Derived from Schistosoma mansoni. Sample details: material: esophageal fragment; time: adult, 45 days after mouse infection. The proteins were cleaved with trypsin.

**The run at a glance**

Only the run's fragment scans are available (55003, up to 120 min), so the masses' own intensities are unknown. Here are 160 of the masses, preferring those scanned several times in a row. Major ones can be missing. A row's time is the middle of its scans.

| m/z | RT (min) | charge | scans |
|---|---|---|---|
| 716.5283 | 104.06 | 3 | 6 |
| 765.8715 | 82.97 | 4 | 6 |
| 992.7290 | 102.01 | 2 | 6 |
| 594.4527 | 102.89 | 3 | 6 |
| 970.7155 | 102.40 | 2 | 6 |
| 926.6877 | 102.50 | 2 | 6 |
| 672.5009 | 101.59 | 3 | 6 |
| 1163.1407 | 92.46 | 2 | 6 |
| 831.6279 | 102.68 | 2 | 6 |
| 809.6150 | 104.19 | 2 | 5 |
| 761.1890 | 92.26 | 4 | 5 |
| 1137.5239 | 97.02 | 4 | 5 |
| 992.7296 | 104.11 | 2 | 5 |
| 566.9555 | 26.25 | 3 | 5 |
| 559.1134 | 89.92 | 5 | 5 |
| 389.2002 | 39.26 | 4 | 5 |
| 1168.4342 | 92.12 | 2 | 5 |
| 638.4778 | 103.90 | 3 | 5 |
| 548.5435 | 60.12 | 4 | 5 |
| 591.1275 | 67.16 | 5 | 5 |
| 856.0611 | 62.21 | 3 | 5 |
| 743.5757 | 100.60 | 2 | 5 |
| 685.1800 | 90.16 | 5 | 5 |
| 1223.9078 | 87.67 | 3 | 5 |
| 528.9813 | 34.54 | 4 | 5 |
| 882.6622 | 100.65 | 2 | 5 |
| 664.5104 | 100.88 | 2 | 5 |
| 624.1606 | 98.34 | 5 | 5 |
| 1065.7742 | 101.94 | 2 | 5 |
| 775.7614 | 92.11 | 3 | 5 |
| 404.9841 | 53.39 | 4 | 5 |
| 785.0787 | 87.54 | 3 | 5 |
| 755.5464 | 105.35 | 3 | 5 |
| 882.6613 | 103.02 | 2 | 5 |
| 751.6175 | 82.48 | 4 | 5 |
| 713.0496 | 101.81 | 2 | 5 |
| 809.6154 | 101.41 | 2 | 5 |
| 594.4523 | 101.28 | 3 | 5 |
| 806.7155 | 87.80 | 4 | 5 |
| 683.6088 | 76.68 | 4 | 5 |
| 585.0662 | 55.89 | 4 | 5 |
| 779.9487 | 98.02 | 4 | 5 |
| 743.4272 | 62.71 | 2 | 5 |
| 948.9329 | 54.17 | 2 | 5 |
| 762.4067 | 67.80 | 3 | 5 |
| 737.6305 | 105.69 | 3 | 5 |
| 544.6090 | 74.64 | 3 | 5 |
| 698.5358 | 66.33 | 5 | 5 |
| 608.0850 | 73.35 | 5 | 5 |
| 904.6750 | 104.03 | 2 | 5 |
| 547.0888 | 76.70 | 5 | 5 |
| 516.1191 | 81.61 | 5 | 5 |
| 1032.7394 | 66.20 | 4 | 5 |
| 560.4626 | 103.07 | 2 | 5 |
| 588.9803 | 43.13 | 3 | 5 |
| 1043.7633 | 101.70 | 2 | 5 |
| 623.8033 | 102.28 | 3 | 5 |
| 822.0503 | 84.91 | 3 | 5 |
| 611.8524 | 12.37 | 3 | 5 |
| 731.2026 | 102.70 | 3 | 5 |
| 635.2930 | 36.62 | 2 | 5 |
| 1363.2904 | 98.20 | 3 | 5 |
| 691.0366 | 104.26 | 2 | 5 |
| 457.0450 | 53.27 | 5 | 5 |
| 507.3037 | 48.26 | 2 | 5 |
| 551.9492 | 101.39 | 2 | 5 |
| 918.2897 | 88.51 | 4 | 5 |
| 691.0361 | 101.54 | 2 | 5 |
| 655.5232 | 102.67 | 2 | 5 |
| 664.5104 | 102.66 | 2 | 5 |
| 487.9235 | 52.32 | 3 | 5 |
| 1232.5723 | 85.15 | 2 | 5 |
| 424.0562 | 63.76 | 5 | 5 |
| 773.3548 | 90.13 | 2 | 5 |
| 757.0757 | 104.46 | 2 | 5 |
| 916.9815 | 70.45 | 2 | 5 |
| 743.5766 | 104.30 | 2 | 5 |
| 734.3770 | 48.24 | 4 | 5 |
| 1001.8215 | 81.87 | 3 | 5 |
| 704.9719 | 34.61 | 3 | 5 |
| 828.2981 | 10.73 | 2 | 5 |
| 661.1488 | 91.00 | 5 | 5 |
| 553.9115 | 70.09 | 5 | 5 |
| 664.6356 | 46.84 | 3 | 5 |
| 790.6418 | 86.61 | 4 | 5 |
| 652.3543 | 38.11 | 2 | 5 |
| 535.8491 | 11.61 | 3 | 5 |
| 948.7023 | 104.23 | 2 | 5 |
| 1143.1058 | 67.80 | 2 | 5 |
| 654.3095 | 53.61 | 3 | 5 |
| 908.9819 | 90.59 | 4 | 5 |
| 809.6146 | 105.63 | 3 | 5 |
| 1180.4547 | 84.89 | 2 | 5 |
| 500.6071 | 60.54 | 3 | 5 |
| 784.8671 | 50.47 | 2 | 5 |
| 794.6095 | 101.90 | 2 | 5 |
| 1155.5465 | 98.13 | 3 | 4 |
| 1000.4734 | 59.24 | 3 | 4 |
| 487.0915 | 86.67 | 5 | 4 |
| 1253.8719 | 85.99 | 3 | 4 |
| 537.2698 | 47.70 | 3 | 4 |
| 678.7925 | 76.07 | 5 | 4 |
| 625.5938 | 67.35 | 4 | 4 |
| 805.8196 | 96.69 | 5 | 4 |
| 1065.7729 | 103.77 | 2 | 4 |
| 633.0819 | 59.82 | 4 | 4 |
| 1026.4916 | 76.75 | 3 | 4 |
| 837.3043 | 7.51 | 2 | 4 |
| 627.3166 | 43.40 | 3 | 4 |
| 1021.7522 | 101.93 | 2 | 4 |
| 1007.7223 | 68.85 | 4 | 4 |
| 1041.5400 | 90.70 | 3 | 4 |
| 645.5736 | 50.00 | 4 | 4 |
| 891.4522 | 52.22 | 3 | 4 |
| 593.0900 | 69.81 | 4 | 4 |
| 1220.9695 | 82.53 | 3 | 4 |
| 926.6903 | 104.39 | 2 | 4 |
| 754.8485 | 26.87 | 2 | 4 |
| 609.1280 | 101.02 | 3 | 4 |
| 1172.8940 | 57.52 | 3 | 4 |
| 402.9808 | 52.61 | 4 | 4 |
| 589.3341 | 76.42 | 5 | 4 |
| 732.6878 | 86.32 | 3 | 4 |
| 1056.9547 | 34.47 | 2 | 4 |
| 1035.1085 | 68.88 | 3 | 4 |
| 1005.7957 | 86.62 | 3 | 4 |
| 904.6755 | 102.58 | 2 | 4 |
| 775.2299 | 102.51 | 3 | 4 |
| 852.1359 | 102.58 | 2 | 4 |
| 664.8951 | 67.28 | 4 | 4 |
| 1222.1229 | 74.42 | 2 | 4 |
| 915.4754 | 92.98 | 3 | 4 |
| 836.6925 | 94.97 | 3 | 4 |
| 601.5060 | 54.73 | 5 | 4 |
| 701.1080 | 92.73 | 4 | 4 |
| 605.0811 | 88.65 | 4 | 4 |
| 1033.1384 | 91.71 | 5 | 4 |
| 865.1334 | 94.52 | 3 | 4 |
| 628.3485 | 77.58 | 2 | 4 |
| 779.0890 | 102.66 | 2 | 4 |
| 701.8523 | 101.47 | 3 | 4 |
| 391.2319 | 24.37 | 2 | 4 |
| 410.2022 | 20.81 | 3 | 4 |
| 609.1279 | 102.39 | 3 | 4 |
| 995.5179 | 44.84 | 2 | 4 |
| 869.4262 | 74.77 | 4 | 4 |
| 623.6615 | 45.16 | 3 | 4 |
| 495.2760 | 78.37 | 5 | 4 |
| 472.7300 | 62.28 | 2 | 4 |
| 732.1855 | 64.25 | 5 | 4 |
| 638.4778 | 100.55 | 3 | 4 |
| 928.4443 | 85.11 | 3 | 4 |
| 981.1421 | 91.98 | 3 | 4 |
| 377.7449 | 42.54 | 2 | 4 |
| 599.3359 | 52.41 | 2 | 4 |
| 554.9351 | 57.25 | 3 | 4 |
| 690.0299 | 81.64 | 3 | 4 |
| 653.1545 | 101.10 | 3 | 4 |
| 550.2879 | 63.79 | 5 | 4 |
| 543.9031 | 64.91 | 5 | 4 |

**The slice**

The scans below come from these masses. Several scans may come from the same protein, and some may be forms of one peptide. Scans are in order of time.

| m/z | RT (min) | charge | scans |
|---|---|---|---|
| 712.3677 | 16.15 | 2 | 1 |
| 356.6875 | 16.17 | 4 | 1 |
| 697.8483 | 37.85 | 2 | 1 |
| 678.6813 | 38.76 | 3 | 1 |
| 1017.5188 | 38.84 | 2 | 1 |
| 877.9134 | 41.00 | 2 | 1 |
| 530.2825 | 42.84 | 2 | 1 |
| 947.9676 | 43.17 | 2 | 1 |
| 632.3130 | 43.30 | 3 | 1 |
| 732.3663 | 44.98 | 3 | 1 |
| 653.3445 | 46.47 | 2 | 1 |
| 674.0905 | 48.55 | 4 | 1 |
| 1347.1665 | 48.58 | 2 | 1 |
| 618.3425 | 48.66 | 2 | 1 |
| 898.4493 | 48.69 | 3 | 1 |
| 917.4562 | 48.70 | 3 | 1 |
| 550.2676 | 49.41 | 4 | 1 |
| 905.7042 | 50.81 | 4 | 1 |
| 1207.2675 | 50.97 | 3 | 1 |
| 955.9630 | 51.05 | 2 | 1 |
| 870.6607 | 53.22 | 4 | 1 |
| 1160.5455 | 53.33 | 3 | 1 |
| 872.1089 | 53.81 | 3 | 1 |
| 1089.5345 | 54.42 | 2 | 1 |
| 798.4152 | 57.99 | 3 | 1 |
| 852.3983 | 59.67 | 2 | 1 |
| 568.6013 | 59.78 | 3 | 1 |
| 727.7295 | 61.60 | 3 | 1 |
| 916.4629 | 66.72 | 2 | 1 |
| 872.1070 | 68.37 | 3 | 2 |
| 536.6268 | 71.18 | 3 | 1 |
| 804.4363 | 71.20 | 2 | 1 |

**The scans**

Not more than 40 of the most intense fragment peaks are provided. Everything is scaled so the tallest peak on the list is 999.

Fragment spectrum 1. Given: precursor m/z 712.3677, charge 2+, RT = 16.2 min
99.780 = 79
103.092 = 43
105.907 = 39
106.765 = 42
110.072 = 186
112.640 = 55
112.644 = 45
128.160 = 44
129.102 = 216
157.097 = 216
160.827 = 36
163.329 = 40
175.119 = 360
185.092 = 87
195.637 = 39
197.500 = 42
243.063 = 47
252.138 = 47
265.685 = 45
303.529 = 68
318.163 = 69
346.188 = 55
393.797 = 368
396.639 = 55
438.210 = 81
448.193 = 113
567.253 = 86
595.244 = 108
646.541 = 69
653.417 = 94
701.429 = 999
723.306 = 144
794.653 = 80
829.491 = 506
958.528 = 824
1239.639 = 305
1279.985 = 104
Top candidate: SPSGHEQPSTLKR
Match confidence: highly likely
Labelled peaks:
110.07 → imm(H)
157.10 → a2
175.12 → y1
185.09 → b2
448.19 → b5-H2O
567.25 → a6
595.24 → b6
701.43 → y6
723.31 → b7
829.49 → y7
958.53 → y8
1239.64 → y11

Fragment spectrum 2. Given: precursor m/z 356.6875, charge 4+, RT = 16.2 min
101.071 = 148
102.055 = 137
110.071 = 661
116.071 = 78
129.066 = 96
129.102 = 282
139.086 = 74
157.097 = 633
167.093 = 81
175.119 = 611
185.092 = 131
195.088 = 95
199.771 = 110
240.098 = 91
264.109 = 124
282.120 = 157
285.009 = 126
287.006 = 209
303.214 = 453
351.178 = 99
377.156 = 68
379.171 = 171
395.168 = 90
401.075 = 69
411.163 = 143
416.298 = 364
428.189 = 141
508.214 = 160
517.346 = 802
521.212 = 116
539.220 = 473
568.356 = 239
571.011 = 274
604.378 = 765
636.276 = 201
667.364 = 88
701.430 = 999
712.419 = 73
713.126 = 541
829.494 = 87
The same neutral mass as scan 1, in a different charge state and at about the same time. The peaks in common include scan 1's b2, y1, y6 and y7.
Top candidate: SPSGHEQPSTLKR
Match confidence: almost certain
Labelled peaks:
101.07 → imm(Q)
102.06 → imm(E)
110.07 → imm(H)
157.10 → a2
167.09 → int GH-CO
175.12 → y1
185.09 → b2
195.09 → int GH
264.11 → int SGH-H2O
282.12 → int SGH
303.21 → y2
377.16 → int HEQ-H2O
379.17 → int PSGH
395.17 → int HEQ
411.16 → int SGHE
416.30 → y3
508.21 → int PSGHE
517.35 → y4
604.38 → y5
636.28 → int PSGHEQ
701.43 → y6
829.49 → y7

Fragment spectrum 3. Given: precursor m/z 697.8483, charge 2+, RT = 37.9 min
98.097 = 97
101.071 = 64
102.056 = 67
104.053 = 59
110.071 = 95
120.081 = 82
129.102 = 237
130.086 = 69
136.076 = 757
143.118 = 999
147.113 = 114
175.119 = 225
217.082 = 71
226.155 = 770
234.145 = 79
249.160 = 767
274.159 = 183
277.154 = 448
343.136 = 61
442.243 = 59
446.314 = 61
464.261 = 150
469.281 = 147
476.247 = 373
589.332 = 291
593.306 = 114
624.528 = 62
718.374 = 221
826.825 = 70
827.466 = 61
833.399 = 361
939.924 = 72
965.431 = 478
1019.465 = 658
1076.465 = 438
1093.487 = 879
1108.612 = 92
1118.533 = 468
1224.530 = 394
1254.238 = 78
Top candidate: IYVGEN(deam)EIGNASK
Match confidence: highly likely
Labelled peaks:
102.06 → imm(E)
129.10 → y1-H2O
130.09 → y1-NH3
136.08 → imm(Y)
147.11 → y1
234.15 → y2
249.16 → a2
277.15 → b2
476.25 → y5
589.33 → y6
718.37 → y7
833.40 → y8
1019.47 → y10
1118.53 → y11

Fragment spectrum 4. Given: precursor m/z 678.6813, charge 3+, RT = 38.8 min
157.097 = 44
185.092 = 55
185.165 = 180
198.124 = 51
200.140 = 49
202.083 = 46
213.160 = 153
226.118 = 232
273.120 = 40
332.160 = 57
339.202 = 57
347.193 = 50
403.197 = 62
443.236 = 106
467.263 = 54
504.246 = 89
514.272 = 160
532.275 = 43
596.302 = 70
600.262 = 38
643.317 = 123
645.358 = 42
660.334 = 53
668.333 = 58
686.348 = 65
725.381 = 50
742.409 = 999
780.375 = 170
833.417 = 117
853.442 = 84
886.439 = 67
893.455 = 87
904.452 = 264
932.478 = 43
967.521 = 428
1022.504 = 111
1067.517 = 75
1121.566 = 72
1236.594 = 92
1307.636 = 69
Top candidate: IVTPSGATADVEIHEAPNGR
Match confidence: almost certain
Labelled peaks:
185.17 → a2
213.16 → b2
443.24 → y4
514.27 → y5
643.32 → y6
780.38 → y7
893.46 → y8
1022.50 → y9
1121.57 → y10
1236.59 → y11
1307.64 → y12
Probable co-eluting peptide: SNAKPSTFAYPQPLQQEK [z=3] - b2 202.08, b3 273.12, y4 532.28, y5 645.36, b7 686.35, y6 742.41, b8 833.42, b9 904.45, y8 967.52, b10 1067.52

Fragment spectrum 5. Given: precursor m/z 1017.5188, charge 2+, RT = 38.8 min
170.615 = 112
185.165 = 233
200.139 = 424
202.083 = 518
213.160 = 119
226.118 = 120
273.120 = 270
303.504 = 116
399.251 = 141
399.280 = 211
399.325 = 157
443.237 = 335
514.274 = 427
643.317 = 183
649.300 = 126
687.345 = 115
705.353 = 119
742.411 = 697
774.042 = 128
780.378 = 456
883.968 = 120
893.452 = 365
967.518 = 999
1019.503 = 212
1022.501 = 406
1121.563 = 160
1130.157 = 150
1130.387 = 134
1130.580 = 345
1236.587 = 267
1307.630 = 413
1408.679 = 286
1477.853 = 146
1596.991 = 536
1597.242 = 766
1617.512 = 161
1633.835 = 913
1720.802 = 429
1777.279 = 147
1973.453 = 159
Same neutral mass as scan 4, at another charge and at about the same time. The peaks in common include that scan's y5, y6, y7, y8, y9, y10, y11 and y12.
Top candidate: IVTPSGATADVEIHEAPNGR
Match confidence: almost certain
Labelled peaks:
185.17 → a2
213.16 → b2
443.24 → y4
514.27 → y5
643.32 → y6
687.35 → b14-H2O²⁺
780.38 → y7
893.45 → y8
1022.50 → y9
1121.56 → y10
1236.59 → y11
1307.63 → y12
1408.68 → y13
1720.80 → y17

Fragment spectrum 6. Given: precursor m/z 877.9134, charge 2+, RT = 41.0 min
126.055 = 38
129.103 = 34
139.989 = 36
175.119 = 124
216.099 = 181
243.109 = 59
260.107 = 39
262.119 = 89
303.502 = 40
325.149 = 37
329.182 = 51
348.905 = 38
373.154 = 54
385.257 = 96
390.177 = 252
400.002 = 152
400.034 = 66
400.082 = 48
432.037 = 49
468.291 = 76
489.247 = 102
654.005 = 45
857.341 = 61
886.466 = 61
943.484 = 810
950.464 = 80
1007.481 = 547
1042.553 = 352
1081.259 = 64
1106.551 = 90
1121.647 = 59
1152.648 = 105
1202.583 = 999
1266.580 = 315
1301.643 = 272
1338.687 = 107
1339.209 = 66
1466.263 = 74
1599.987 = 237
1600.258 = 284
Top candidate: FNQVC(cam)VGTTSEM(ox)PLR
Match confidence: almost certain
Labelled peaks:
175.12 → y1
262.12 → b2
373.15 → b3-NH3
385.26 → y3
390.18 → b3
468.29 → y4-CH4SO
489.25 → b4
886.47 → y8-CH4SO
943.48 → y9-CH4SO
950.46 → y8
1042.55 → y10-CH4SO
1106.55 → y10
1202.58 → y11-CH4SO
1266.58 → y11

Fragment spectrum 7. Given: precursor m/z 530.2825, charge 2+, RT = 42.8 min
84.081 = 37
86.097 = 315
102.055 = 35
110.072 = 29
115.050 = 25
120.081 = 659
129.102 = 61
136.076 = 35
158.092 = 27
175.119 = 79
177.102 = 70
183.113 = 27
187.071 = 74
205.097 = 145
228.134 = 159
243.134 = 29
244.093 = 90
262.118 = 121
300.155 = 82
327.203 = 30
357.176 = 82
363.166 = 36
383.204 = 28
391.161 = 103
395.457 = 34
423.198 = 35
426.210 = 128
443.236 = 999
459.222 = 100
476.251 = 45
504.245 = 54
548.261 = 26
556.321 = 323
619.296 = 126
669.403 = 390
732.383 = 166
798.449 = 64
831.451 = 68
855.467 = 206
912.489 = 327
Top candidate: FGGELIPNGR
Match confidence: almost certain
Labelled peaks:
86.10 → imm(L/I)
102.06 → imm(E)
115.05 → int GG
120.08 → imm(F)
158.09 → y1-NH3
175.12 → y1
177.10 → a2
187.07 → int GE
205.10 → b2
243.13 → int EL
244.09 → int GGE
262.12 → b3
300.16 → int GEL
357.18 → int GGEL
363.17 → a4
391.16 → b4
426.21 → y4-NH3
443.24 → y4
476.25 → a5
504.25 → b5
556.32 → y5
669.40 → y6
798.45 → y7
855.47 → y8
912.49 → y9
Probable co-eluting peptide: LNVLANVC(cam)R [z=2] - b2 228.13, b3 327.20, y4 548.26, y5 619.30, y6 732.38, y7 831.45

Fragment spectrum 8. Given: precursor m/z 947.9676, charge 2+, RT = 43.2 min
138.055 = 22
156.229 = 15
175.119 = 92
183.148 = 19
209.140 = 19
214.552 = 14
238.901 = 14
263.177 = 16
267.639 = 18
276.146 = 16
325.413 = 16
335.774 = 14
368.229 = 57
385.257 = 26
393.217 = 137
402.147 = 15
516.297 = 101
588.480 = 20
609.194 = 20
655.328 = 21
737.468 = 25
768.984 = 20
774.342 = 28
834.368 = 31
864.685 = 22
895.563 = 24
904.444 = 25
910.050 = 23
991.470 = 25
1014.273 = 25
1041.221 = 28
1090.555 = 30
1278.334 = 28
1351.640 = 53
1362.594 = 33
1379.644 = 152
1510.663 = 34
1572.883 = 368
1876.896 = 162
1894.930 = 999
Compared with scan 6, the neutral mass is about 140.11 Da heavier. The peaks in common include that scan's y1 and y3. Shifted by that mass: scan 6's y8 to 1090.56 (y10 here).
Top candidate: RFNQVC(cam)VGTTSEMPLR
Match confidence: highly likely
Labelled peaks:
175.12 → y1
368.23 → y3-NH3
385.26 → y3
516.30 → y4
904.44 → b7
991.47 → y9
1090.56 → y10
1351.64 → a12
1362.59 → b12-NH3
1379.64 → b12
1510.66 → b13
1894.93 → prec

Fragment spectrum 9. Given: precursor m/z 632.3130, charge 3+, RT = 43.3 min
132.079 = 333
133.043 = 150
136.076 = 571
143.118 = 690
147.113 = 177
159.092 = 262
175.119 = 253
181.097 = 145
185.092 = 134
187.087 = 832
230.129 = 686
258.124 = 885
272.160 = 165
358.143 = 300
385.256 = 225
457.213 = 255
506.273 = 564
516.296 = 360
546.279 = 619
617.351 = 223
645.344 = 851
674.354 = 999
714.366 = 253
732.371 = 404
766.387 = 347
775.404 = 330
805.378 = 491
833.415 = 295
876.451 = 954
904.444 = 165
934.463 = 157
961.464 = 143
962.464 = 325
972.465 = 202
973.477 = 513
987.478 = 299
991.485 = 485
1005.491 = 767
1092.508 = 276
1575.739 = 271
Same neutral mass as scan 8, at another charge and at about the same time. The peaks in common include scan 8's b7, y1, y3, y4 and y9.
Top candidate: RFNQVC(cam)VGTTSEMPLR
Match confidence: almost certain
Labelled peaks:
133.04 → imm(C(cam))
175.12 → y1
358.14 → int EMP
385.26 → y3
516.30 → y4
546.28 → b4
617.35 → a5
645.34 → b5
714.37 → y6-H2O
732.37 → y6
805.38 → b6
833.42 → y7
876.45 → a7
904.44 → b7
934.46 → y8
961.46 → b8
973.48 → y9-H2O
991.49 → y9

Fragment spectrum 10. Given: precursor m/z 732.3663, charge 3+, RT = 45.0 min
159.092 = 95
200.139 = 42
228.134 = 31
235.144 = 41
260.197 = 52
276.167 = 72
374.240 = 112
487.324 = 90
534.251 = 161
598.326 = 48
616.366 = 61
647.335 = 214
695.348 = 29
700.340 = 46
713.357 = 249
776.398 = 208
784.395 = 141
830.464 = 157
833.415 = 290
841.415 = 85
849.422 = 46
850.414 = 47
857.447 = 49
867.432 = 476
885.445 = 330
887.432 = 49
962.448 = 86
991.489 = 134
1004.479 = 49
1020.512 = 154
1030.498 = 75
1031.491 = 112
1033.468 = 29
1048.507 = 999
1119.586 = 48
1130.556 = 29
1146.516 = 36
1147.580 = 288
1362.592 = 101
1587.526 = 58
Top candidate: QRELADATYVGSQC(cam)ELNLK
Match confidence: almost certain
Labelled peaks:
200.14 → int LN-CO
228.13 → int LN
260.20 → y2
374.24 → y3
487.32 → y4
598.33 → b5
616.37 → y5
695.35 → b6-H2O
713.36 → b6
776.40 → y6
784.40 → b7
857.45 → a8
867.43 → b8-H2O
885.45 → b8
887.43 → y7-NH3
991.49 → y8
1020.51 → a9
1030.50 → b9-H2O
1048.51 → b9
1119.59 → a10
1130.56 → b10-NH3
1147.58 → b10

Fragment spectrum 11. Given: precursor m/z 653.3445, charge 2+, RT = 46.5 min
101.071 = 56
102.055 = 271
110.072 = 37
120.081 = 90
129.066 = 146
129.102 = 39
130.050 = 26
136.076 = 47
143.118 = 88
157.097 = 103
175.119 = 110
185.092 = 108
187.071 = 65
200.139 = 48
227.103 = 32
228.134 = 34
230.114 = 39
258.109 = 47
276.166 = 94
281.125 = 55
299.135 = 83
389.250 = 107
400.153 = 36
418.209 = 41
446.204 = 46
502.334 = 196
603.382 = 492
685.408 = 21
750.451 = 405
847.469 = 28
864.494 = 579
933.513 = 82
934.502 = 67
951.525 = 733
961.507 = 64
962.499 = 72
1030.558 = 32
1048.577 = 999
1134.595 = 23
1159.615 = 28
Top candidate: AGEPSNFTLITR
Match confidence: almost certain
Labelled peaks:
101.07 → a2
102.06 → imm(E)
120.08 → imm(F)
129.07 → b2
157.10 → int PS-CO
175.12 → y1
185.09 → int PS
187.07 → int GE
227.10 → int EP
230.11 → a3
258.11 → b3
276.17 → y2
281.13 → int PSN-H2O
299.14 → int PSN
389.25 → y3
446.20 → int PSNF
502.33 → y4
603.38 → y5
750.45 → y6
847.47 → y7-NH3
864.49 → y7
933.51 → y8-H2O
934.50 → y8-NH3
951.53 → y8
1030.56 → y9-H2O
1048.58 → y9
1159.62 → y10-H2O

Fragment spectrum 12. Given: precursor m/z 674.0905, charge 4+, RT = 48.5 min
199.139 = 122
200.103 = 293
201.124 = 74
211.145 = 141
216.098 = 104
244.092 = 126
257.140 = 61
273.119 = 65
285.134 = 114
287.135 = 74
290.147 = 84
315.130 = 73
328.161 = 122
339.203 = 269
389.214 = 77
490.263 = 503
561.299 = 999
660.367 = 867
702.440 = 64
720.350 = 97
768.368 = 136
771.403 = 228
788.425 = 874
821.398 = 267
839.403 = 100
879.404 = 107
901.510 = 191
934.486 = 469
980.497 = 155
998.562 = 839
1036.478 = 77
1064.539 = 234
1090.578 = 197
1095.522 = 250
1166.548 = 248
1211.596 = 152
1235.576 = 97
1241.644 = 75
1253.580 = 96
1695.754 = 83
Top candidate: AQQPAHFTVDASQAGDAPIQVATVDR
Match confidence: almost certain
Labelled peaks:
200.10 → b2
201.12 → int TV
211.15 → int PI
216.10 → int SQ
244.09 → int AGD
257.14 → int HF-CO
273.12 → y2-NH3
285.13 → int HF
287.14 → int ASQ
290.15 → y2
315.13 → int AGDA
328.16 → b3
339.20 → int PIQ
389.21 → y3
490.26 → y4
561.30 → y5
660.37 → y6
771.40 → y7-NH3
788.43 → y7
901.51 → y8
980.50 → b9
998.56 → y9
1095.52 → b10
1166.55 → b11
1235.58 → b12-H2O
1241.64 → y12
1253.58 → b12

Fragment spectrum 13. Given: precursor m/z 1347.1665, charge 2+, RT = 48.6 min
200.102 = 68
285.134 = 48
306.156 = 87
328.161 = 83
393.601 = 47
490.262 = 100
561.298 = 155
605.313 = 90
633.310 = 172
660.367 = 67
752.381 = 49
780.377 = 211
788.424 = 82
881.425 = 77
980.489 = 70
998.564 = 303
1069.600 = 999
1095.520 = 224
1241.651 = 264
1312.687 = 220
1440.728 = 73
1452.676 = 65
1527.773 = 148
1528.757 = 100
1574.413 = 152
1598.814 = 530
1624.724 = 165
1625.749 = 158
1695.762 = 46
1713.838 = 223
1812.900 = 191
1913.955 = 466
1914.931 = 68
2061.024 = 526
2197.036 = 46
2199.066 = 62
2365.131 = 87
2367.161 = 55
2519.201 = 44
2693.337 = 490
The same neutral mass as scan 12, at another charge and at about the same time. The peaks in common include scan 12's b9, b10, y4, y5, y6, y7, y9 and y12.
Top candidate: AQQPAHFTVDASQAGDAPIQVATVDR
Match confidence: almost certain
Labelled peaks:
200.10 → b2
285.13 → int HF
306.16 → int PAH
328.16 → b3
490.26 → y4
561.30 → y5
605.31 → a6
633.31 → b6
660.37 → y6
752.38 → a7
780.38 → b7
788.42 → y7
881.43 → b8
980.49 → b9
998.56 → y9
1069.60 → y10
1095.52 → b10
1241.65 → y12
1312.69 → y13
1440.73 → y14
1452.68 → b14
1527.77 → y15
1598.81 → y16
1624.72 → b16
1695.76 → b17
1713.84 → y17
1812.90 → y18
1913.96 → y19
2061.02 → y20
2519.20 → b25
2693.34 → prec

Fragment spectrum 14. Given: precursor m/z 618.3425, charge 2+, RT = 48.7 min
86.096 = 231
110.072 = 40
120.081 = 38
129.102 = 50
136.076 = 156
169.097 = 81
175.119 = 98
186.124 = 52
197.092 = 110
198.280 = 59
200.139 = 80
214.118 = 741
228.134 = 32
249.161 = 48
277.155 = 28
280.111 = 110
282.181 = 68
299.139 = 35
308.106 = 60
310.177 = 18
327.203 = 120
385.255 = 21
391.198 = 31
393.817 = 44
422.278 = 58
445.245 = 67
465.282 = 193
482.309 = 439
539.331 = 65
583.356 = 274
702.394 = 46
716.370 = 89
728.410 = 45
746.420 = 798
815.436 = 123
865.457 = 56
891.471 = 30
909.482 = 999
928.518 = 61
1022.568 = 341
Top candidate: VNIYYTPPIR
Match confidence: almost certain
Labelled peaks:
86.10 → imm(L/I)
136.08 → imm(Y)
175.12 → y1
186.12 → a2
197.09 → b2-NH3
200.14 → int NI-CO
214.12 → b2
228.13 → int NI
249.16 → int IY-CO
277.16 → int IY
310.18 → b3-NH3
327.20 → b3
385.26 → y3
391.20 → int NIY
465.28 → y4-NH3
482.31 → y4
583.36 → y5
728.41 → y6-H2O
746.42 → y6
891.47 → y7-H2O
909.48 → y7
1022.57 → y8

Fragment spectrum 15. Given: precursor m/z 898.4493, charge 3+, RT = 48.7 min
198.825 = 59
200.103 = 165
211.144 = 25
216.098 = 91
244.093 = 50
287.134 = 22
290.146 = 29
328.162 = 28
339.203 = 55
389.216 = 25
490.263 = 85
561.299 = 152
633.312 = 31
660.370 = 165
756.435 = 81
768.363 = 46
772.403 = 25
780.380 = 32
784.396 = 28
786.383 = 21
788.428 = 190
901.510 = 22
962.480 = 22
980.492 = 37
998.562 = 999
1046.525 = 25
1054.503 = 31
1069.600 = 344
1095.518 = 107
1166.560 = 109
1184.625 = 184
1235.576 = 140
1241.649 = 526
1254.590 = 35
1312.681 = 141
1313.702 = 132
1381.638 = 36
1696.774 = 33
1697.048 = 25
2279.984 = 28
The same neutral mass as scan 12, in a different charge state and at about the same time. Shared peaks include that scan's y3, y4, y5, y6, y7, y8, y9 and y12.
Top candidate: AQQPAHFTVDASQAGDAPIQVATVDR
Match confidence: almost certain
Labelled peaks:
200.10 → b2
211.14 → int PI
216.10 → int SQ
244.09 → int AGD
287.13 → int ASQ
290.15 → y2
328.16 → b3
339.20 → int PIQ
389.22 → y3
490.26 → y4
561.30 → y5
633.31 → b6
660.37 → y6
780.38 → b7
788.43 → y7
901.51 → y8
962.48 → b9-H2O
980.49 → b9
998.56 → y9
1069.60 → y10
1095.52 → b10
1166.56 → b11
1184.63 → y11
1235.58 → b12-H2O
1241.65 → y12
1312.68 → y13
1381.64 → b13

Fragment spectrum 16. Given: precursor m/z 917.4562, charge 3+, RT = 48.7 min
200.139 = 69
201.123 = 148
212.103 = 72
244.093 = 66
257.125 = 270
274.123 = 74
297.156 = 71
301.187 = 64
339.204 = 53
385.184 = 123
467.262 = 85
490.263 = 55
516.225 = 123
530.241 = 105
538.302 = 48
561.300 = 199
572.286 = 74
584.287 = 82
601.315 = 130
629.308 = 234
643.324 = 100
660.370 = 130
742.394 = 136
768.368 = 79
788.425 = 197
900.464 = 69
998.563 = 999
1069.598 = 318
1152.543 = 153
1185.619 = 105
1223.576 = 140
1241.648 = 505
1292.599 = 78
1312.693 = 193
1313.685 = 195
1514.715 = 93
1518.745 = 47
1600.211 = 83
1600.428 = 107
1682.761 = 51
Top candidate: (cam)-AQQPAHFTVDASQAGDAPIQVATVDR
Match confidence: less likely
Labelled peaks:
201.12 → int TV
244.09 → int AGD
257.13 → b2
297.16 → int QPA
339.20 → int PIQ
385.18 → b3
490.26 → y4
561.30 → y5
660.37 → y6
788.43 → y7
998.56 → y9
1069.60 → y10
1152.54 → b10
1223.58 → b11
1241.65 → y12
1292.60 → b12-H2O
1312.69 → y13

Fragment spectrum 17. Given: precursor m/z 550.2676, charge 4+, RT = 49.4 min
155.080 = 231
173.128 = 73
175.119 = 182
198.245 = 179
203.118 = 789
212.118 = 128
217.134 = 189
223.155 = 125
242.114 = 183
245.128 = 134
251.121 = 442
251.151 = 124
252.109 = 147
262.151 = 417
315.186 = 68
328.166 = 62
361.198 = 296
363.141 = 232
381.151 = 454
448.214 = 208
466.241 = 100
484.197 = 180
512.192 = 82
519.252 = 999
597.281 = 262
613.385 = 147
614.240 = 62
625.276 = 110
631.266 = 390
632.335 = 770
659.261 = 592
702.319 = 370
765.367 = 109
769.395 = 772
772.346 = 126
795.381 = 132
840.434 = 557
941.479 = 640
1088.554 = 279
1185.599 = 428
Top candidate: FMENHIPGSPFTAHIAGESR
Match confidence: almost certain
Labelled peaks:
155.08 → int PG
175.12 → y1
217.13 → int PF-CO
223.16 → int HI-CO
242.11 → int PGS
245.13 → int PF
251.12 → a2
251.15 → int HI
252.11 → int NH
262.15 → y2
363.14 → int ENH-H2O
381.15 → int ENH
448.21 → y4
512.19 → int MENH
519.25 → y5
631.27 → a5
632.34 → y6
659.26 → b5
769.40 → y7
772.35 → b6
840.43 → y8
941.48 → y9
1088.55 → y10
1185.60 → y11

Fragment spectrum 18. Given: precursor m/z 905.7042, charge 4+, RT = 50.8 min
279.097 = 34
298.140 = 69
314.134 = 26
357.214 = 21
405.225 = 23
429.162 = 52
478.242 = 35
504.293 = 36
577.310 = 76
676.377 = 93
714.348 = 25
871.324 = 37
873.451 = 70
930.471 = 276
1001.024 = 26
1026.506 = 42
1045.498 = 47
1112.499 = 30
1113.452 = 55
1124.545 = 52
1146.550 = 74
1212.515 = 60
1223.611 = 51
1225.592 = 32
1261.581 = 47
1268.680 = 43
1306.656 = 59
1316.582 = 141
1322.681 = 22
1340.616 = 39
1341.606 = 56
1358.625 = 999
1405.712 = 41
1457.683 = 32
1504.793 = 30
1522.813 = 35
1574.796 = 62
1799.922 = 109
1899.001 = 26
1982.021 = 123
Top candidate: TAPAHVVPRPNQPGVYDVTYVPDTDGPC(cam)QIEVK
Match confidence: highly likely
Labelled peaks:
279.10 → int YD
314.13 → int PDT
357.21 → y3-H2O
405.23 → int PAHV
429.16 → int PDTD
478.24 → b5
504.29 → int PAHVV
577.31 → b6
676.38 → b7
873.45 → y7
930.47 → y8
1045.50 → y9
1146.55 → y10
1261.58 → y11
1268.68 → b12
1340.62 → y12-H2O
1341.61 → y12-NH3
1358.63 → y12
1457.68 → y13
1504.79 → b15-NH3
1799.92 → b17
1899.00 → b18
1982.02 → b19-H2O

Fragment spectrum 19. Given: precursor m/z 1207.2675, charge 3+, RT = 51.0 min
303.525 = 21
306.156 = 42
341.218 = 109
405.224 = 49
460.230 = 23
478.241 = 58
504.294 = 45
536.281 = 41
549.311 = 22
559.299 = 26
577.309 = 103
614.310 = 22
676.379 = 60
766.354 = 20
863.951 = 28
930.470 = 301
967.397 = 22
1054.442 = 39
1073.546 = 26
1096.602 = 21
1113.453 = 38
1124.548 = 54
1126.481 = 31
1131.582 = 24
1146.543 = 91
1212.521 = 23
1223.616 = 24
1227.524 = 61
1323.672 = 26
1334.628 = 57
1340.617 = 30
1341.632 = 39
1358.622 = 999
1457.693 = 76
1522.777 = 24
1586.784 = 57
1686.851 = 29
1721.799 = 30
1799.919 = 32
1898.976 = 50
The same neutral mass as scan 18, in a different charge state and at about the same time. Recurring here: scan 18's b6, b7, b17, b18, y8, y10, y12 and y13.
Top candidate: TAPAHVVPRPNQPGVYDVTYVPDTDGPC(cam)QIEVK
Match confidence: highly likely
Labelled peaks:
306.16 → int PAH
405.22 → int PAHV
460.23 → b5-H2O
478.24 → b5
504.29 → int PAHVV
549.31 → a6
559.30 → b6-H2O
577.31 → b6
676.38 → b7
930.47 → y8
1073.55 → b20-NH3²⁺
1131.58 → b21²⁺
1146.54 → y10
1340.62 → y12-H2O
1358.62 → y12
1457.69 → y13
1721.80 → y15
1799.92 → b17
1898.98 → b18

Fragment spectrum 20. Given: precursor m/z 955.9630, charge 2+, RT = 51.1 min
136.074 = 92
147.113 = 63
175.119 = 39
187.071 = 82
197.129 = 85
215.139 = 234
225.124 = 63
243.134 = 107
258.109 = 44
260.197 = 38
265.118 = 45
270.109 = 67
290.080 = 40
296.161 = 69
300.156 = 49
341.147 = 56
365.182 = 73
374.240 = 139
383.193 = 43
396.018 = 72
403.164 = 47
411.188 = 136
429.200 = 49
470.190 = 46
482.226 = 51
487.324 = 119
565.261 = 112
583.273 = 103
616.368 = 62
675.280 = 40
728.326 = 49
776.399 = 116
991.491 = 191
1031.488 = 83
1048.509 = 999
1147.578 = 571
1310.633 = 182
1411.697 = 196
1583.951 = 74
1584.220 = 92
Against scan 10, the neutral mass is about 284.17 Da lighter. The peaks in common include scan 10's y2, y3, y4, y5, y6 and y8. Moved by the same mass: that scan's b6 to 429.20 (b4 here).
Top candidate: ELADATYVGSQC(cam)ELNLK
Match confidence: almost certain
Labelled peaks:
136.07 → imm(Y)
147.11 → y1
187.07 → int AD
215.14 → a2
225.12 → b2-H2O
243.13 → b2
258.11 → int ADA
260.20 → y2
265.12 → int TY
290.08 → int C(cam)E
296.16 → b3-H2O
300.16 → int LAD
374.24 → y3
403.16 → int C(cam)EL
411.19 → b4-H2O
429.20 → b4
482.23 → b5-H2O
487.32 → y4
583.27 → b6-H2O
616.37 → y5
776.40 → y6
991.49 → y8
1031.49 → y9-NH3
1048.51 → y9
1147.58 → y10
1310.63 → y11
1411.70 → y12

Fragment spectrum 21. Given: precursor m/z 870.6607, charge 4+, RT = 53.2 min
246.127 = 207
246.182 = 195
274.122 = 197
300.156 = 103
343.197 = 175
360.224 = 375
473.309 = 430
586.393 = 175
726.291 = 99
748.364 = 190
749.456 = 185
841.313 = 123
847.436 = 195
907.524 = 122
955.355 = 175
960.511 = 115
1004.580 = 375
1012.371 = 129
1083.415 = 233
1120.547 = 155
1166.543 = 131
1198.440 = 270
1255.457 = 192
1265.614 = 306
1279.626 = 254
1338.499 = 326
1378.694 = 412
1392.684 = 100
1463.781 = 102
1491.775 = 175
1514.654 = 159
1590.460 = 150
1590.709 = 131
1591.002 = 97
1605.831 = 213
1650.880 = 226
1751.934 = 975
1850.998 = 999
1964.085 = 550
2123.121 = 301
Top candidate: ADIEC(cam)HDNQDGTC(cam)LVTYRPTEPGTYIINVK
Match confidence: almost certain
Labelled peaks:
246.13 → int C(cam)L-CO
246.18 → y2
274.12 → int C(cam)L
300.16 → b3
343.20 → y3-NH3
360.22 → y3
473.31 → y4
586.39 → y5
726.29 → b6
749.46 → y6
841.31 → b7
907.52 → y8
955.36 → b8
1004.58 → y9
1083.42 → b9
1198.44 → b10
1255.46 → b11
1338.50 → b12-H2O
1650.88 → y14
1751.93 → y15
1851.00 → y16
1964.09 → y17

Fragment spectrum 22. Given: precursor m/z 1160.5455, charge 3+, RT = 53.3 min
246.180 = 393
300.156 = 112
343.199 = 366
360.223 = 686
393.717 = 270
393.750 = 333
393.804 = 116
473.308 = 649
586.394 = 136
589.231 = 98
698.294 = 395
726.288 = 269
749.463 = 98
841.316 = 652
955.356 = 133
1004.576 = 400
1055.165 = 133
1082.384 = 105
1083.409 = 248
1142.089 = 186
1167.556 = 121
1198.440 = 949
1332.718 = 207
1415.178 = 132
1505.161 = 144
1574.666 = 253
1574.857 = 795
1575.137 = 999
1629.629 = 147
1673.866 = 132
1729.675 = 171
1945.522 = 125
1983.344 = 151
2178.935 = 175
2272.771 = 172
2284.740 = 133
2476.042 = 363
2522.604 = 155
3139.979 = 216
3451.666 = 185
The same neutral mass as scan 21, in a different charge state and at about the same time. The peaks in common include that scan's b9, b10, y2, y3, y4, y5, y6 and y9.
Top candidate: ADIEC(cam)HDNQDGTC(cam)LVTYRPTEPGTYIINVK
Match confidence: highly likely
Labelled peaks:
246.18 → y2
300.16 → b3
343.20 → y3-NH3
360.22 → y3
473.31 → y4
586.39 → y5
589.23 → b5
698.29 → a6
726.29 → b6
749.46 → y6
841.32 → b7
955.36 → b8
1004.58 → y9
1083.41 → b9
1198.44 → b10
1629.63 → b14
2476.04 → b21

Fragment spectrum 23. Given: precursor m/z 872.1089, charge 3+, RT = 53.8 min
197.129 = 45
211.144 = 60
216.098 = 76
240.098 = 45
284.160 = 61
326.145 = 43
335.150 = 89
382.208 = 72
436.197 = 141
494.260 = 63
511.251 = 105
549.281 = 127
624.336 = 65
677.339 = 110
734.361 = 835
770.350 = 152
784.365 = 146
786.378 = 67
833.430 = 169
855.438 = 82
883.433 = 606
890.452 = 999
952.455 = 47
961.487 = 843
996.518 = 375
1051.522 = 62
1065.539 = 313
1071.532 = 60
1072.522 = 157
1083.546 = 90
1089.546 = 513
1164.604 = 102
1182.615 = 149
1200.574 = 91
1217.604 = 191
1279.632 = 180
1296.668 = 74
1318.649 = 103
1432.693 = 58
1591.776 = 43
Top candidate: IPVGQEC(cam)VISVNTQQAGVGQLTC(cam)R
Match confidence: almost certain
Labelled peaks:
197.13 → int PV
211.14 → b2
216.10 → int NT
335.15 → y2
382.21 → int PVGQ
436.20 → y3
511.25 → int PVGQE
549.28 → y4
624.34 → b6
677.34 → y5
734.36 → y6
784.37 → b7
833.43 → y7
855.44 → a8
883.43 → b8
890.45 → y8
961.49 → y9
996.52 → b9
1065.54 → b10-H2O
1071.53 → y10-H2O
1072.52 → y10-NH3
1083.55 → b10
1089.55 → y10
1164.60 → b11-H2O
1182.62 → b11
1200.57 → y11-NH3
1217.60 → y11
1279.63 → b12-NH3
1296.67 → b12
1318.65 → y12
1432.69 → y13

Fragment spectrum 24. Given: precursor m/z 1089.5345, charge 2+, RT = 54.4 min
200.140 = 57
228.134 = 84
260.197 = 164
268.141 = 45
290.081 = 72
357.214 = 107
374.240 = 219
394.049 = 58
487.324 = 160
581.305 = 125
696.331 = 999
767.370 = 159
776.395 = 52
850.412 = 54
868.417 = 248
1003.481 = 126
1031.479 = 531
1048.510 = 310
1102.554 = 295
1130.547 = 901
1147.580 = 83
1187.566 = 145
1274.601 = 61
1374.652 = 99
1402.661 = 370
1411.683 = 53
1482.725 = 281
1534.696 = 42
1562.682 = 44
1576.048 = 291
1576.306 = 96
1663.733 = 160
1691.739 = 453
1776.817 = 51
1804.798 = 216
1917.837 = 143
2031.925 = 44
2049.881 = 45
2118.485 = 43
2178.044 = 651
Against scan 10, the neutral mass is about 17.02 Da lighter. The peaks in common include scan 10's y2, y3, y4 and y6. Shifted by that mass: that scan's b5 to 581.31, b6 to 696.33, b7 to 767.37, b8 to 868.42, b9 to 1031.48.
Top candidate: (pyro)-QRELADATYVGSQC(cam)ELNLK
Match confidence: highly likely
Labelled peaks:
200.14 → int LN-CO
228.13 → int LN
260.20 → y2
268.14 → b2
290.08 → int C(cam)E
357.21 → y3-NH3
374.24 → y3
487.32 → y4
581.31 → b5
696.33 → b6
767.37 → b7
776.40 → y6
850.41 → b8-H2O
868.42 → b8
1003.48 → a9
1031.48 → b9
1048.51 → y9
1102.55 → a10
1130.55 → b10
1147.58 → y10
1187.57 → b11
1274.60 → b12
1402.66 → b13
1411.68 → y12
1482.73 → y13
1534.70 → a14
1562.68 → b14
1663.73 → a15
1691.74 → b15
2178.04 → prec

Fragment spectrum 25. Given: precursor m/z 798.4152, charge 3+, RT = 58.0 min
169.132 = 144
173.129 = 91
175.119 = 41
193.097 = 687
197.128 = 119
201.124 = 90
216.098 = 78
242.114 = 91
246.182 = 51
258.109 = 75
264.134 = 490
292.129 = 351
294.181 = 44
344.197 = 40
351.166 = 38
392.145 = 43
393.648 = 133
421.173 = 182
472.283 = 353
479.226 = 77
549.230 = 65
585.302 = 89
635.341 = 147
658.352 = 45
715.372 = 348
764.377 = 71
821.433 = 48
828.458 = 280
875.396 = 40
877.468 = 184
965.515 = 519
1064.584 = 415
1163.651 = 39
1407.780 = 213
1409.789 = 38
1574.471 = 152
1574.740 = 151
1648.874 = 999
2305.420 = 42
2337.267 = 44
Top candidate: (cam)-YAEQPVPGSPFVVHIGGEPSLR
Match confidence: more likely than not
Labelled peaks:
169.13 → int PV-CO
173.13 → int SL-CO
175.12 → y1
193.10 → a1
197.13 → int PV
201.12 → int SL
242.11 → int PGS
258.11 → int EQ
264.13 → a2
292.13 → b2
294.18 → int PVP
344.20 → int PFV
421.17 → b3
472.28 → y4
549.23 → b4
585.30 → int PGSPFV
658.35 → y6
715.37 → y7
828.46 → y8
965.52 → y9
1064.58 → y10
1163.65 → y11
1407.78 → y13
1648.87 → y16

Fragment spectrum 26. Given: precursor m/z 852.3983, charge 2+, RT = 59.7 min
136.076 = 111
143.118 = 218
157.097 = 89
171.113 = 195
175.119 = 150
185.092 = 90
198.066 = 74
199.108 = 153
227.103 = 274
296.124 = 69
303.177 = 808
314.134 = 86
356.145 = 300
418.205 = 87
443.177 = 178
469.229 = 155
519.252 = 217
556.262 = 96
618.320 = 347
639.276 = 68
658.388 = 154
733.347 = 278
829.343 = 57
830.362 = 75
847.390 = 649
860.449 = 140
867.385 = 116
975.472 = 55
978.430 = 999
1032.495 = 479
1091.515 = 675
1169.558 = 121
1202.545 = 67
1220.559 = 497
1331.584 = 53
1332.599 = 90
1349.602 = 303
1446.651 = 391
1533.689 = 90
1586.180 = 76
Top candidate: AVSPEELMNDVTDQR
Match confidence: almost certain
Labelled peaks:
143.12 → a2
157.10 → int SP-CO
171.11 → b2
175.12 → y1
185.09 → int SP
199.11 → int PE-CO
227.10 → int PE
296.12 → int SPE-H2O
303.18 → y2
314.13 → int SPE
356.15 → int PEE
418.21 → y3
443.18 → int SPEE
469.23 → int PEEL
519.25 → y4
618.32 → y5
733.35 → y6
830.36 → y7-NH3
847.39 → y7
978.43 → y8
1091.52 → y9
1202.55 → y10-H2O
1220.56 → y10
1331.58 → y11-H2O
1349.60 → y11
1446.65 → y12
1533.69 → y13

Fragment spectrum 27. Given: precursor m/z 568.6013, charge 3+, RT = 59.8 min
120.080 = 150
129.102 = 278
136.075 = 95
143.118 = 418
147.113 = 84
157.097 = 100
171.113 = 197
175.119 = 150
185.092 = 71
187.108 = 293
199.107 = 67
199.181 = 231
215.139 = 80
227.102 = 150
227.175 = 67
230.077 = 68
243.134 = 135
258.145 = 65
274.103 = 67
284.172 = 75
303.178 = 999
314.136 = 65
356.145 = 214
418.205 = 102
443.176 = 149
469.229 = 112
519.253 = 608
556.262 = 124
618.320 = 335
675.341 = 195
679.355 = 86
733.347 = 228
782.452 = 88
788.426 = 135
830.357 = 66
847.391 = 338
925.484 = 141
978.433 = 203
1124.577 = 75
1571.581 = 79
The same neutral mass as scan 26, at another charge and at about the same time. Recurring here: that scan's y1, y2, y3, y4, y5, y6, y7 and y8.
Top candidate: AVSPEELMNDVTDQR
Match confidence: almost certain
Labelled peaks:
143.12 → a2
157.10 → int SP-CO
171.11 → b2
175.12 → y1
185.09 → int SP
187.11 → int VS
199.11 → int PE-CO
215.14 → int EL-CO
227.10 → int PE
230.08 → int ND
243.13 → int EL
258.15 → b3
303.18 → y2
314.14 → int SPE
356.15 → int PEE
418.21 → y3
443.18 → int SPEE
469.23 → int PEEL
519.25 → y4
618.32 → y5
733.35 → y6
830.36 → y7-NH3
847.39 → y7
978.43 → y8
Probable co-eluting peptide: LILEIAQHLGENTVR [z=3] - b2 227.18, y6 675.34, y7 788.43, y8 925.48, y10 1124.58

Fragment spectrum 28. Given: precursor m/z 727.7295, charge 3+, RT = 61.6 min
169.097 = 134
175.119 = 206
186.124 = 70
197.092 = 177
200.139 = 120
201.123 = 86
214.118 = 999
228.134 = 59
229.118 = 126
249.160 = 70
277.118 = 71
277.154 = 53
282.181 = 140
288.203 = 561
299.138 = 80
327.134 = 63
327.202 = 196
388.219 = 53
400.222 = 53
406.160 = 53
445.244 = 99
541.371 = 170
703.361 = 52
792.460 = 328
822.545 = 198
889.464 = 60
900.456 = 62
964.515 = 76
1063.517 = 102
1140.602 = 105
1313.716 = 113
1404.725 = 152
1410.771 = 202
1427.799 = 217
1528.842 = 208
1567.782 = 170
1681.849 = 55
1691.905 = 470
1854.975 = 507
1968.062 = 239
Against scan 14, the neutral mass is about 945.50 Da heavier. Shared peaks include that scan's b2, b3 and y1. Moved by the same mass: that scan's y4 to 1427.80 (y12 here), y5 to 1528.84 (y13 here), y6 to 1691.91 (y14 here), y7 to 1854.98 (y15 here), y8 to 1968.06 (y16 here).
Top candidate: VNIYYTPPIRGDYLVEIR
Match confidence: almost certain
Labelled peaks:
175.12 → y1
186.12 → a2
197.09 → b2-NH3
200.14 → int NI-CO
201.12 → int VE-CO
214.12 → b2
228.13 → int NI
229.12 → int VE
249.16 → int IY-CO
277.15 → int IY
288.20 → y2
299.14 → int YY-CO
327.13 → int YY
327.20 → b3
388.22 → y6-NH3²⁺
400.22 → y3-NH3
445.24 → y7-H2O²⁺
792.46 → y6
964.52 → y8
1313.72 → y11-NH3
1410.77 → y12-NH3
1427.80 → y12
1528.84 → y13
1691.91 → y14
1854.98 → y15
1968.06 → y16

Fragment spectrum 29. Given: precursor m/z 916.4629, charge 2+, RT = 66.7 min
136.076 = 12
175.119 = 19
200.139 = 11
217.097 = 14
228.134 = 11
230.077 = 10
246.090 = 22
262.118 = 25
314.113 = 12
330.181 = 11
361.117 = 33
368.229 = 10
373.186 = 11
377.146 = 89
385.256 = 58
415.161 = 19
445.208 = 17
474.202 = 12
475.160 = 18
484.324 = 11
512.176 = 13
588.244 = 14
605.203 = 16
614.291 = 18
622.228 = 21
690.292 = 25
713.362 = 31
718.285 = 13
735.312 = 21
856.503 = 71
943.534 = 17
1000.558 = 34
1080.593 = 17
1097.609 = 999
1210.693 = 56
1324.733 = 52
Top candidate: FNDMNIPGSPFQVPIR
Match confidence: almost certain
Labelled peaks:
175.12 → y1
200.14 → int NI-CO
228.13 → int NI
230.08 → int ND
246.09 → int MN
262.12 → b2
361.12 → int NDM
368.23 → y3-NH3
373.19 → int PFQ
377.15 → b3
385.26 → y3
474.20 → int DMNI
475.16 → int NDMN
484.32 → y4
605.20 → b5-NH3
614.29 → int PGSPFQ
622.23 → b5
718.29 → b6-NH3
735.31 → b6
856.50 → y7
943.53 → y8
1000.56 → y9
1080.59 → y10-NH3
1097.61 → y10
1210.69 → y11
1324.73 → y12

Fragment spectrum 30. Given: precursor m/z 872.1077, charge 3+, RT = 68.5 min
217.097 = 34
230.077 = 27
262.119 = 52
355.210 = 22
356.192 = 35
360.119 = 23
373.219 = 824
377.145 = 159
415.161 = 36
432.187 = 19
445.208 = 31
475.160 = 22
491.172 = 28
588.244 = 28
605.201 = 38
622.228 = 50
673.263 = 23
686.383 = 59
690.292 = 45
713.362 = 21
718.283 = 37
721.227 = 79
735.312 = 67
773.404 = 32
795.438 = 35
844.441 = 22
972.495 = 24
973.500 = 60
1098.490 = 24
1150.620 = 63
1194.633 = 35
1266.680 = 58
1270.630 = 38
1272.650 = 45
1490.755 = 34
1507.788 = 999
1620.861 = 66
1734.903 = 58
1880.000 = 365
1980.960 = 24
Relative to scan 29, the neutral mass is about 782.39 Da heavier. The peaks in common include scan 29's b2, b3, b5 and b6. Moved by the same mass: that scan's y10 to 1880.00 (y17 here).
Top candidate: FNDMNIPGSPFQVPIRDVVDPTR
Match confidence: highly likely
Labelled peaks:
230.08 → int ND
262.12 → b2
355.21 → y3-H2O
356.19 → y3-NH3
360.12 → b3-NH3
373.22 → y3
377.15 → b3
475.16 → int NDMN
605.20 → b5-NH3
622.23 → b5
686.38 → y6
718.28 → b6-NH3
735.31 → b6
1150.62 → y10-NH3
1880.00 → y17

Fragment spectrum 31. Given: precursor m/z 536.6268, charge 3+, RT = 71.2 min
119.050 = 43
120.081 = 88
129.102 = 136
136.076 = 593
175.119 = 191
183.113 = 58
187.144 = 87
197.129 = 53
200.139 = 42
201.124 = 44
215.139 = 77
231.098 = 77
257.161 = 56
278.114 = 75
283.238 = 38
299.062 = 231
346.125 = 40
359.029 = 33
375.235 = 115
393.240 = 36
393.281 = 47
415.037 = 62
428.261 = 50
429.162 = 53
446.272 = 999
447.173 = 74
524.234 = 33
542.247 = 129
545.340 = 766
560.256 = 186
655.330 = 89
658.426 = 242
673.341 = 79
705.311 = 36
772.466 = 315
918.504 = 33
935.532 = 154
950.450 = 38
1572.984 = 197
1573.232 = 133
Top candidate: ITETDIYNLVATVR
Match confidence: almost certain
Labelled peaks:
136.08 → imm(Y)
175.12 → y1
183.11 → int TV-H2O
187.14 → a2
197.13 → b2-H2O
201.12 → int TV
215.14 → b2
231.10 → int TE
257.16 → y2-NH3
278.11 → int YN
346.13 → int ETD
375.24 → y3
428.26 → y4-H2O
446.27 → y4
447.17 → int TETD
542.25 → b5-H2O
545.34 → y5
560.26 → b5
655.33 → b6-H2O
658.43 → y6
673.34 → b6
772.47 → y7
918.50 → y8-NH3
935.53 → y8
950.45 → b8

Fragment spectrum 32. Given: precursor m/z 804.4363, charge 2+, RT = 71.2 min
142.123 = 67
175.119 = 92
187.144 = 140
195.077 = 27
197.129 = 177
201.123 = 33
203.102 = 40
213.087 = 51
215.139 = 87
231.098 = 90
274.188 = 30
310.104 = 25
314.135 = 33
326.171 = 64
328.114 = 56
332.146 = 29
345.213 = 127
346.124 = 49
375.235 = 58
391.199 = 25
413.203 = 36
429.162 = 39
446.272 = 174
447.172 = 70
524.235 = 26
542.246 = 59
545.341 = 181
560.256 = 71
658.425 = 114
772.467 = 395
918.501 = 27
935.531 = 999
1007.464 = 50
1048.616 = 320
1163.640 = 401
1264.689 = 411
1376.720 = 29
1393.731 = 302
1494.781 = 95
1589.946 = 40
The same neutral mass as scan 31, in a different charge state and at about the same time. Shared peaks include scan 31's b5, y1, y3, y4, y5, y6, y7 and y8.
Top candidate: ITETDIYNLVATVR
Match confidence: almost certain
Labelled peaks:
175.12 → y1
187.14 → a2
197.13 → b2-H2O
201.12 → int TV
203.10 → int TE-CO
213.09 → int TE-H2O
215.14 → b2
231.10 → int TE
274.19 → y2
314.14 → int TET-H2O
326.17 → b3-H2O
328.11 → int ETD-H2O
332.15 → int TET
346.12 → int ETD
375.24 → y3
391.20 → int IYN
446.27 → y4
447.17 → int TETD
542.25 → b5-H2O
545.34 → y5
560.26 → b5
658.43 → y6
772.47 → y7
918.50 → y8-NH3
935.53 → y8
1048.62 → y9
1163.64 → y10
1264.69 → y11
1393.73 → y12
1494.78 → y13

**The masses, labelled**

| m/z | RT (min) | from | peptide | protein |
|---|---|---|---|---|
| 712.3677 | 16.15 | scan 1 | SPSGHEQPSTLKR | Filamin (A0A3Q0KB95) |
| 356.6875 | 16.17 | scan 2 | SPSGHEQPSTLKR | Filamin (A0A3Q0KB95) |
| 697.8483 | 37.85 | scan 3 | IYVGEN(deam)EIGNASK | Filamin (A0A3Q0KB95) |
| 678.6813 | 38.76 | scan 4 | IVTPSGATADVEIHEAPNGR | Filamin (A0A3Q0KB95) |
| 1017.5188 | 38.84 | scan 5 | IVTPSGATADVEIHEAPNGR | Filamin (A0A3Q0KB95) |
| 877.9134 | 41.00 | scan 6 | FNQVC(cam)VGTTSEM(ox)PLR | Filamin (A0A3Q0KB95) |
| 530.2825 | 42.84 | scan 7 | FGGELIPNGR | Filamin (A0A3Q0KB95) |
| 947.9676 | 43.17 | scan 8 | RFNQVC(cam)VGTTSEMPLR | Filamin (A0A3Q0KB95) |
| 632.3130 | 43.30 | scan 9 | RFNQVC(cam)VGTTSEMPLR | Filamin (A0A3Q0KB95) |
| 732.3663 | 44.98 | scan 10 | QRELADATYVGSQC(cam)ELNLK | Filamin (A0A3Q0KB95) |
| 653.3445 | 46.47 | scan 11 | AGEPSNFTLITR | Filamin (A0A3Q0KB95) |
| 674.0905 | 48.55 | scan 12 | AQQPAHFTVDASQAGDAPIQVATVDR | Filamin (A0A3Q0KB95) |
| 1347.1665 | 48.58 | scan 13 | AQQPAHFTVDASQAGDAPIQVATVDR | Filamin (A0A3Q0KB95) |
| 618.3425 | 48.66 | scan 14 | VNIYYTPPIR | Filamin (A0A3Q0KB95) |
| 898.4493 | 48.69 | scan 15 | AQQPAHFTVDASQAGDAPIQVATVDR | Filamin (A0A3Q0KB95) |
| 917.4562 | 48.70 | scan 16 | (cam)-AQQPAHFTVDASQAGDAPIQVATVDR (only a guess) | Filamin (A0A3Q0KB95), if the peptide is right |
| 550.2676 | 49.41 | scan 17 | FMENHIPGSPFTAHIAGESR | Filamin (A0A3Q0KB95) |
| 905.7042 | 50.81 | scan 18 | TAPAHVVPRPNQPGVYDVTYVPDTDGPC(cam)QIEVK | Filamin (A0A3Q0KB95) |
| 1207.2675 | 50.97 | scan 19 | TAPAHVVPRPNQPGVYDVTYVPDTDGPC(cam)QIEVK | Filamin (A0A3Q0KB95) |
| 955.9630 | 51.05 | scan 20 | ELADATYVGSQC(cam)ELNLK | Filamin (A0A3Q0KB95) |
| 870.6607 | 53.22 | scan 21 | ADIEC(cam)HDNQDGTC(cam)LVTYRPTEPGTYIINVK | Filamin (A0A3Q0KB95) |
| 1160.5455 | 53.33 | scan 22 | ADIEC(cam)HDNQDGTC(cam)LVTYRPTEPGTYIINVK | Filamin (A0A3Q0KB95) |
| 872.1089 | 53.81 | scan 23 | IPVGQEC(cam)VISVNTQQAGVGQLTC(cam)R | Filamin (A0A3Q0KB95) |
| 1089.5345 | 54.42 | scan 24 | (pyro)-QRELADATYVGSQC(cam)ELNLK | Filamin (A0A3Q0KB95) |
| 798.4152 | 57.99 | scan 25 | (cam)-YAEQPVPGSPFVVHIGGEPSLR (uncertain) | Filamin (A0A3Q0KB95), if the peptide is right |
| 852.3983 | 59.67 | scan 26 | AVSPEELMNDVTDQR | Filamin (A0A3Q0KB95) |
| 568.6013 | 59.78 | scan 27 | AVSPEELMNDVTDQR | Filamin (A0A3Q0KB95) |
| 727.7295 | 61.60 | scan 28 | VNIYYTPPIRGDYLVEIR | Filamin (A0A3Q0KB95) |
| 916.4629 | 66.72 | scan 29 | FNDMNIPGSPFQVPIR | Filamin (A0A3Q0KB95) |
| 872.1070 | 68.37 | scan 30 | FNDMNIPGSPFQVPIRDVVDPTR | Filamin (A0A3Q0KB95) |
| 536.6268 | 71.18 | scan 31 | ITETDIYNLVATVR | Filamin (A0A3Q0KB95) |
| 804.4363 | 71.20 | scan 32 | ITETDIYNLVATVR | Filamin (A0A3Q0KB95) |

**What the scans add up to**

- Scans 1, 2, 3, 4, 5, 6, 7, 8, 9, 10, 11, 12, 13, 14, 15, 17, 18, 19, 20, 21, 22, 23, 24, 26, 27, 28, 29, 30, 31 and 32: 20 peptides of Filamin (A0A3Q0KB95). These scans cover residues 1282-1304, 1319-1344, 1348-1380, 1514-1585, 1590-1604, 1717-1728, 1775-1837, 1873-1885, 1926-1955 and 1985-2003 of its 2483 residues. Scans 16 and 25 may belong here too.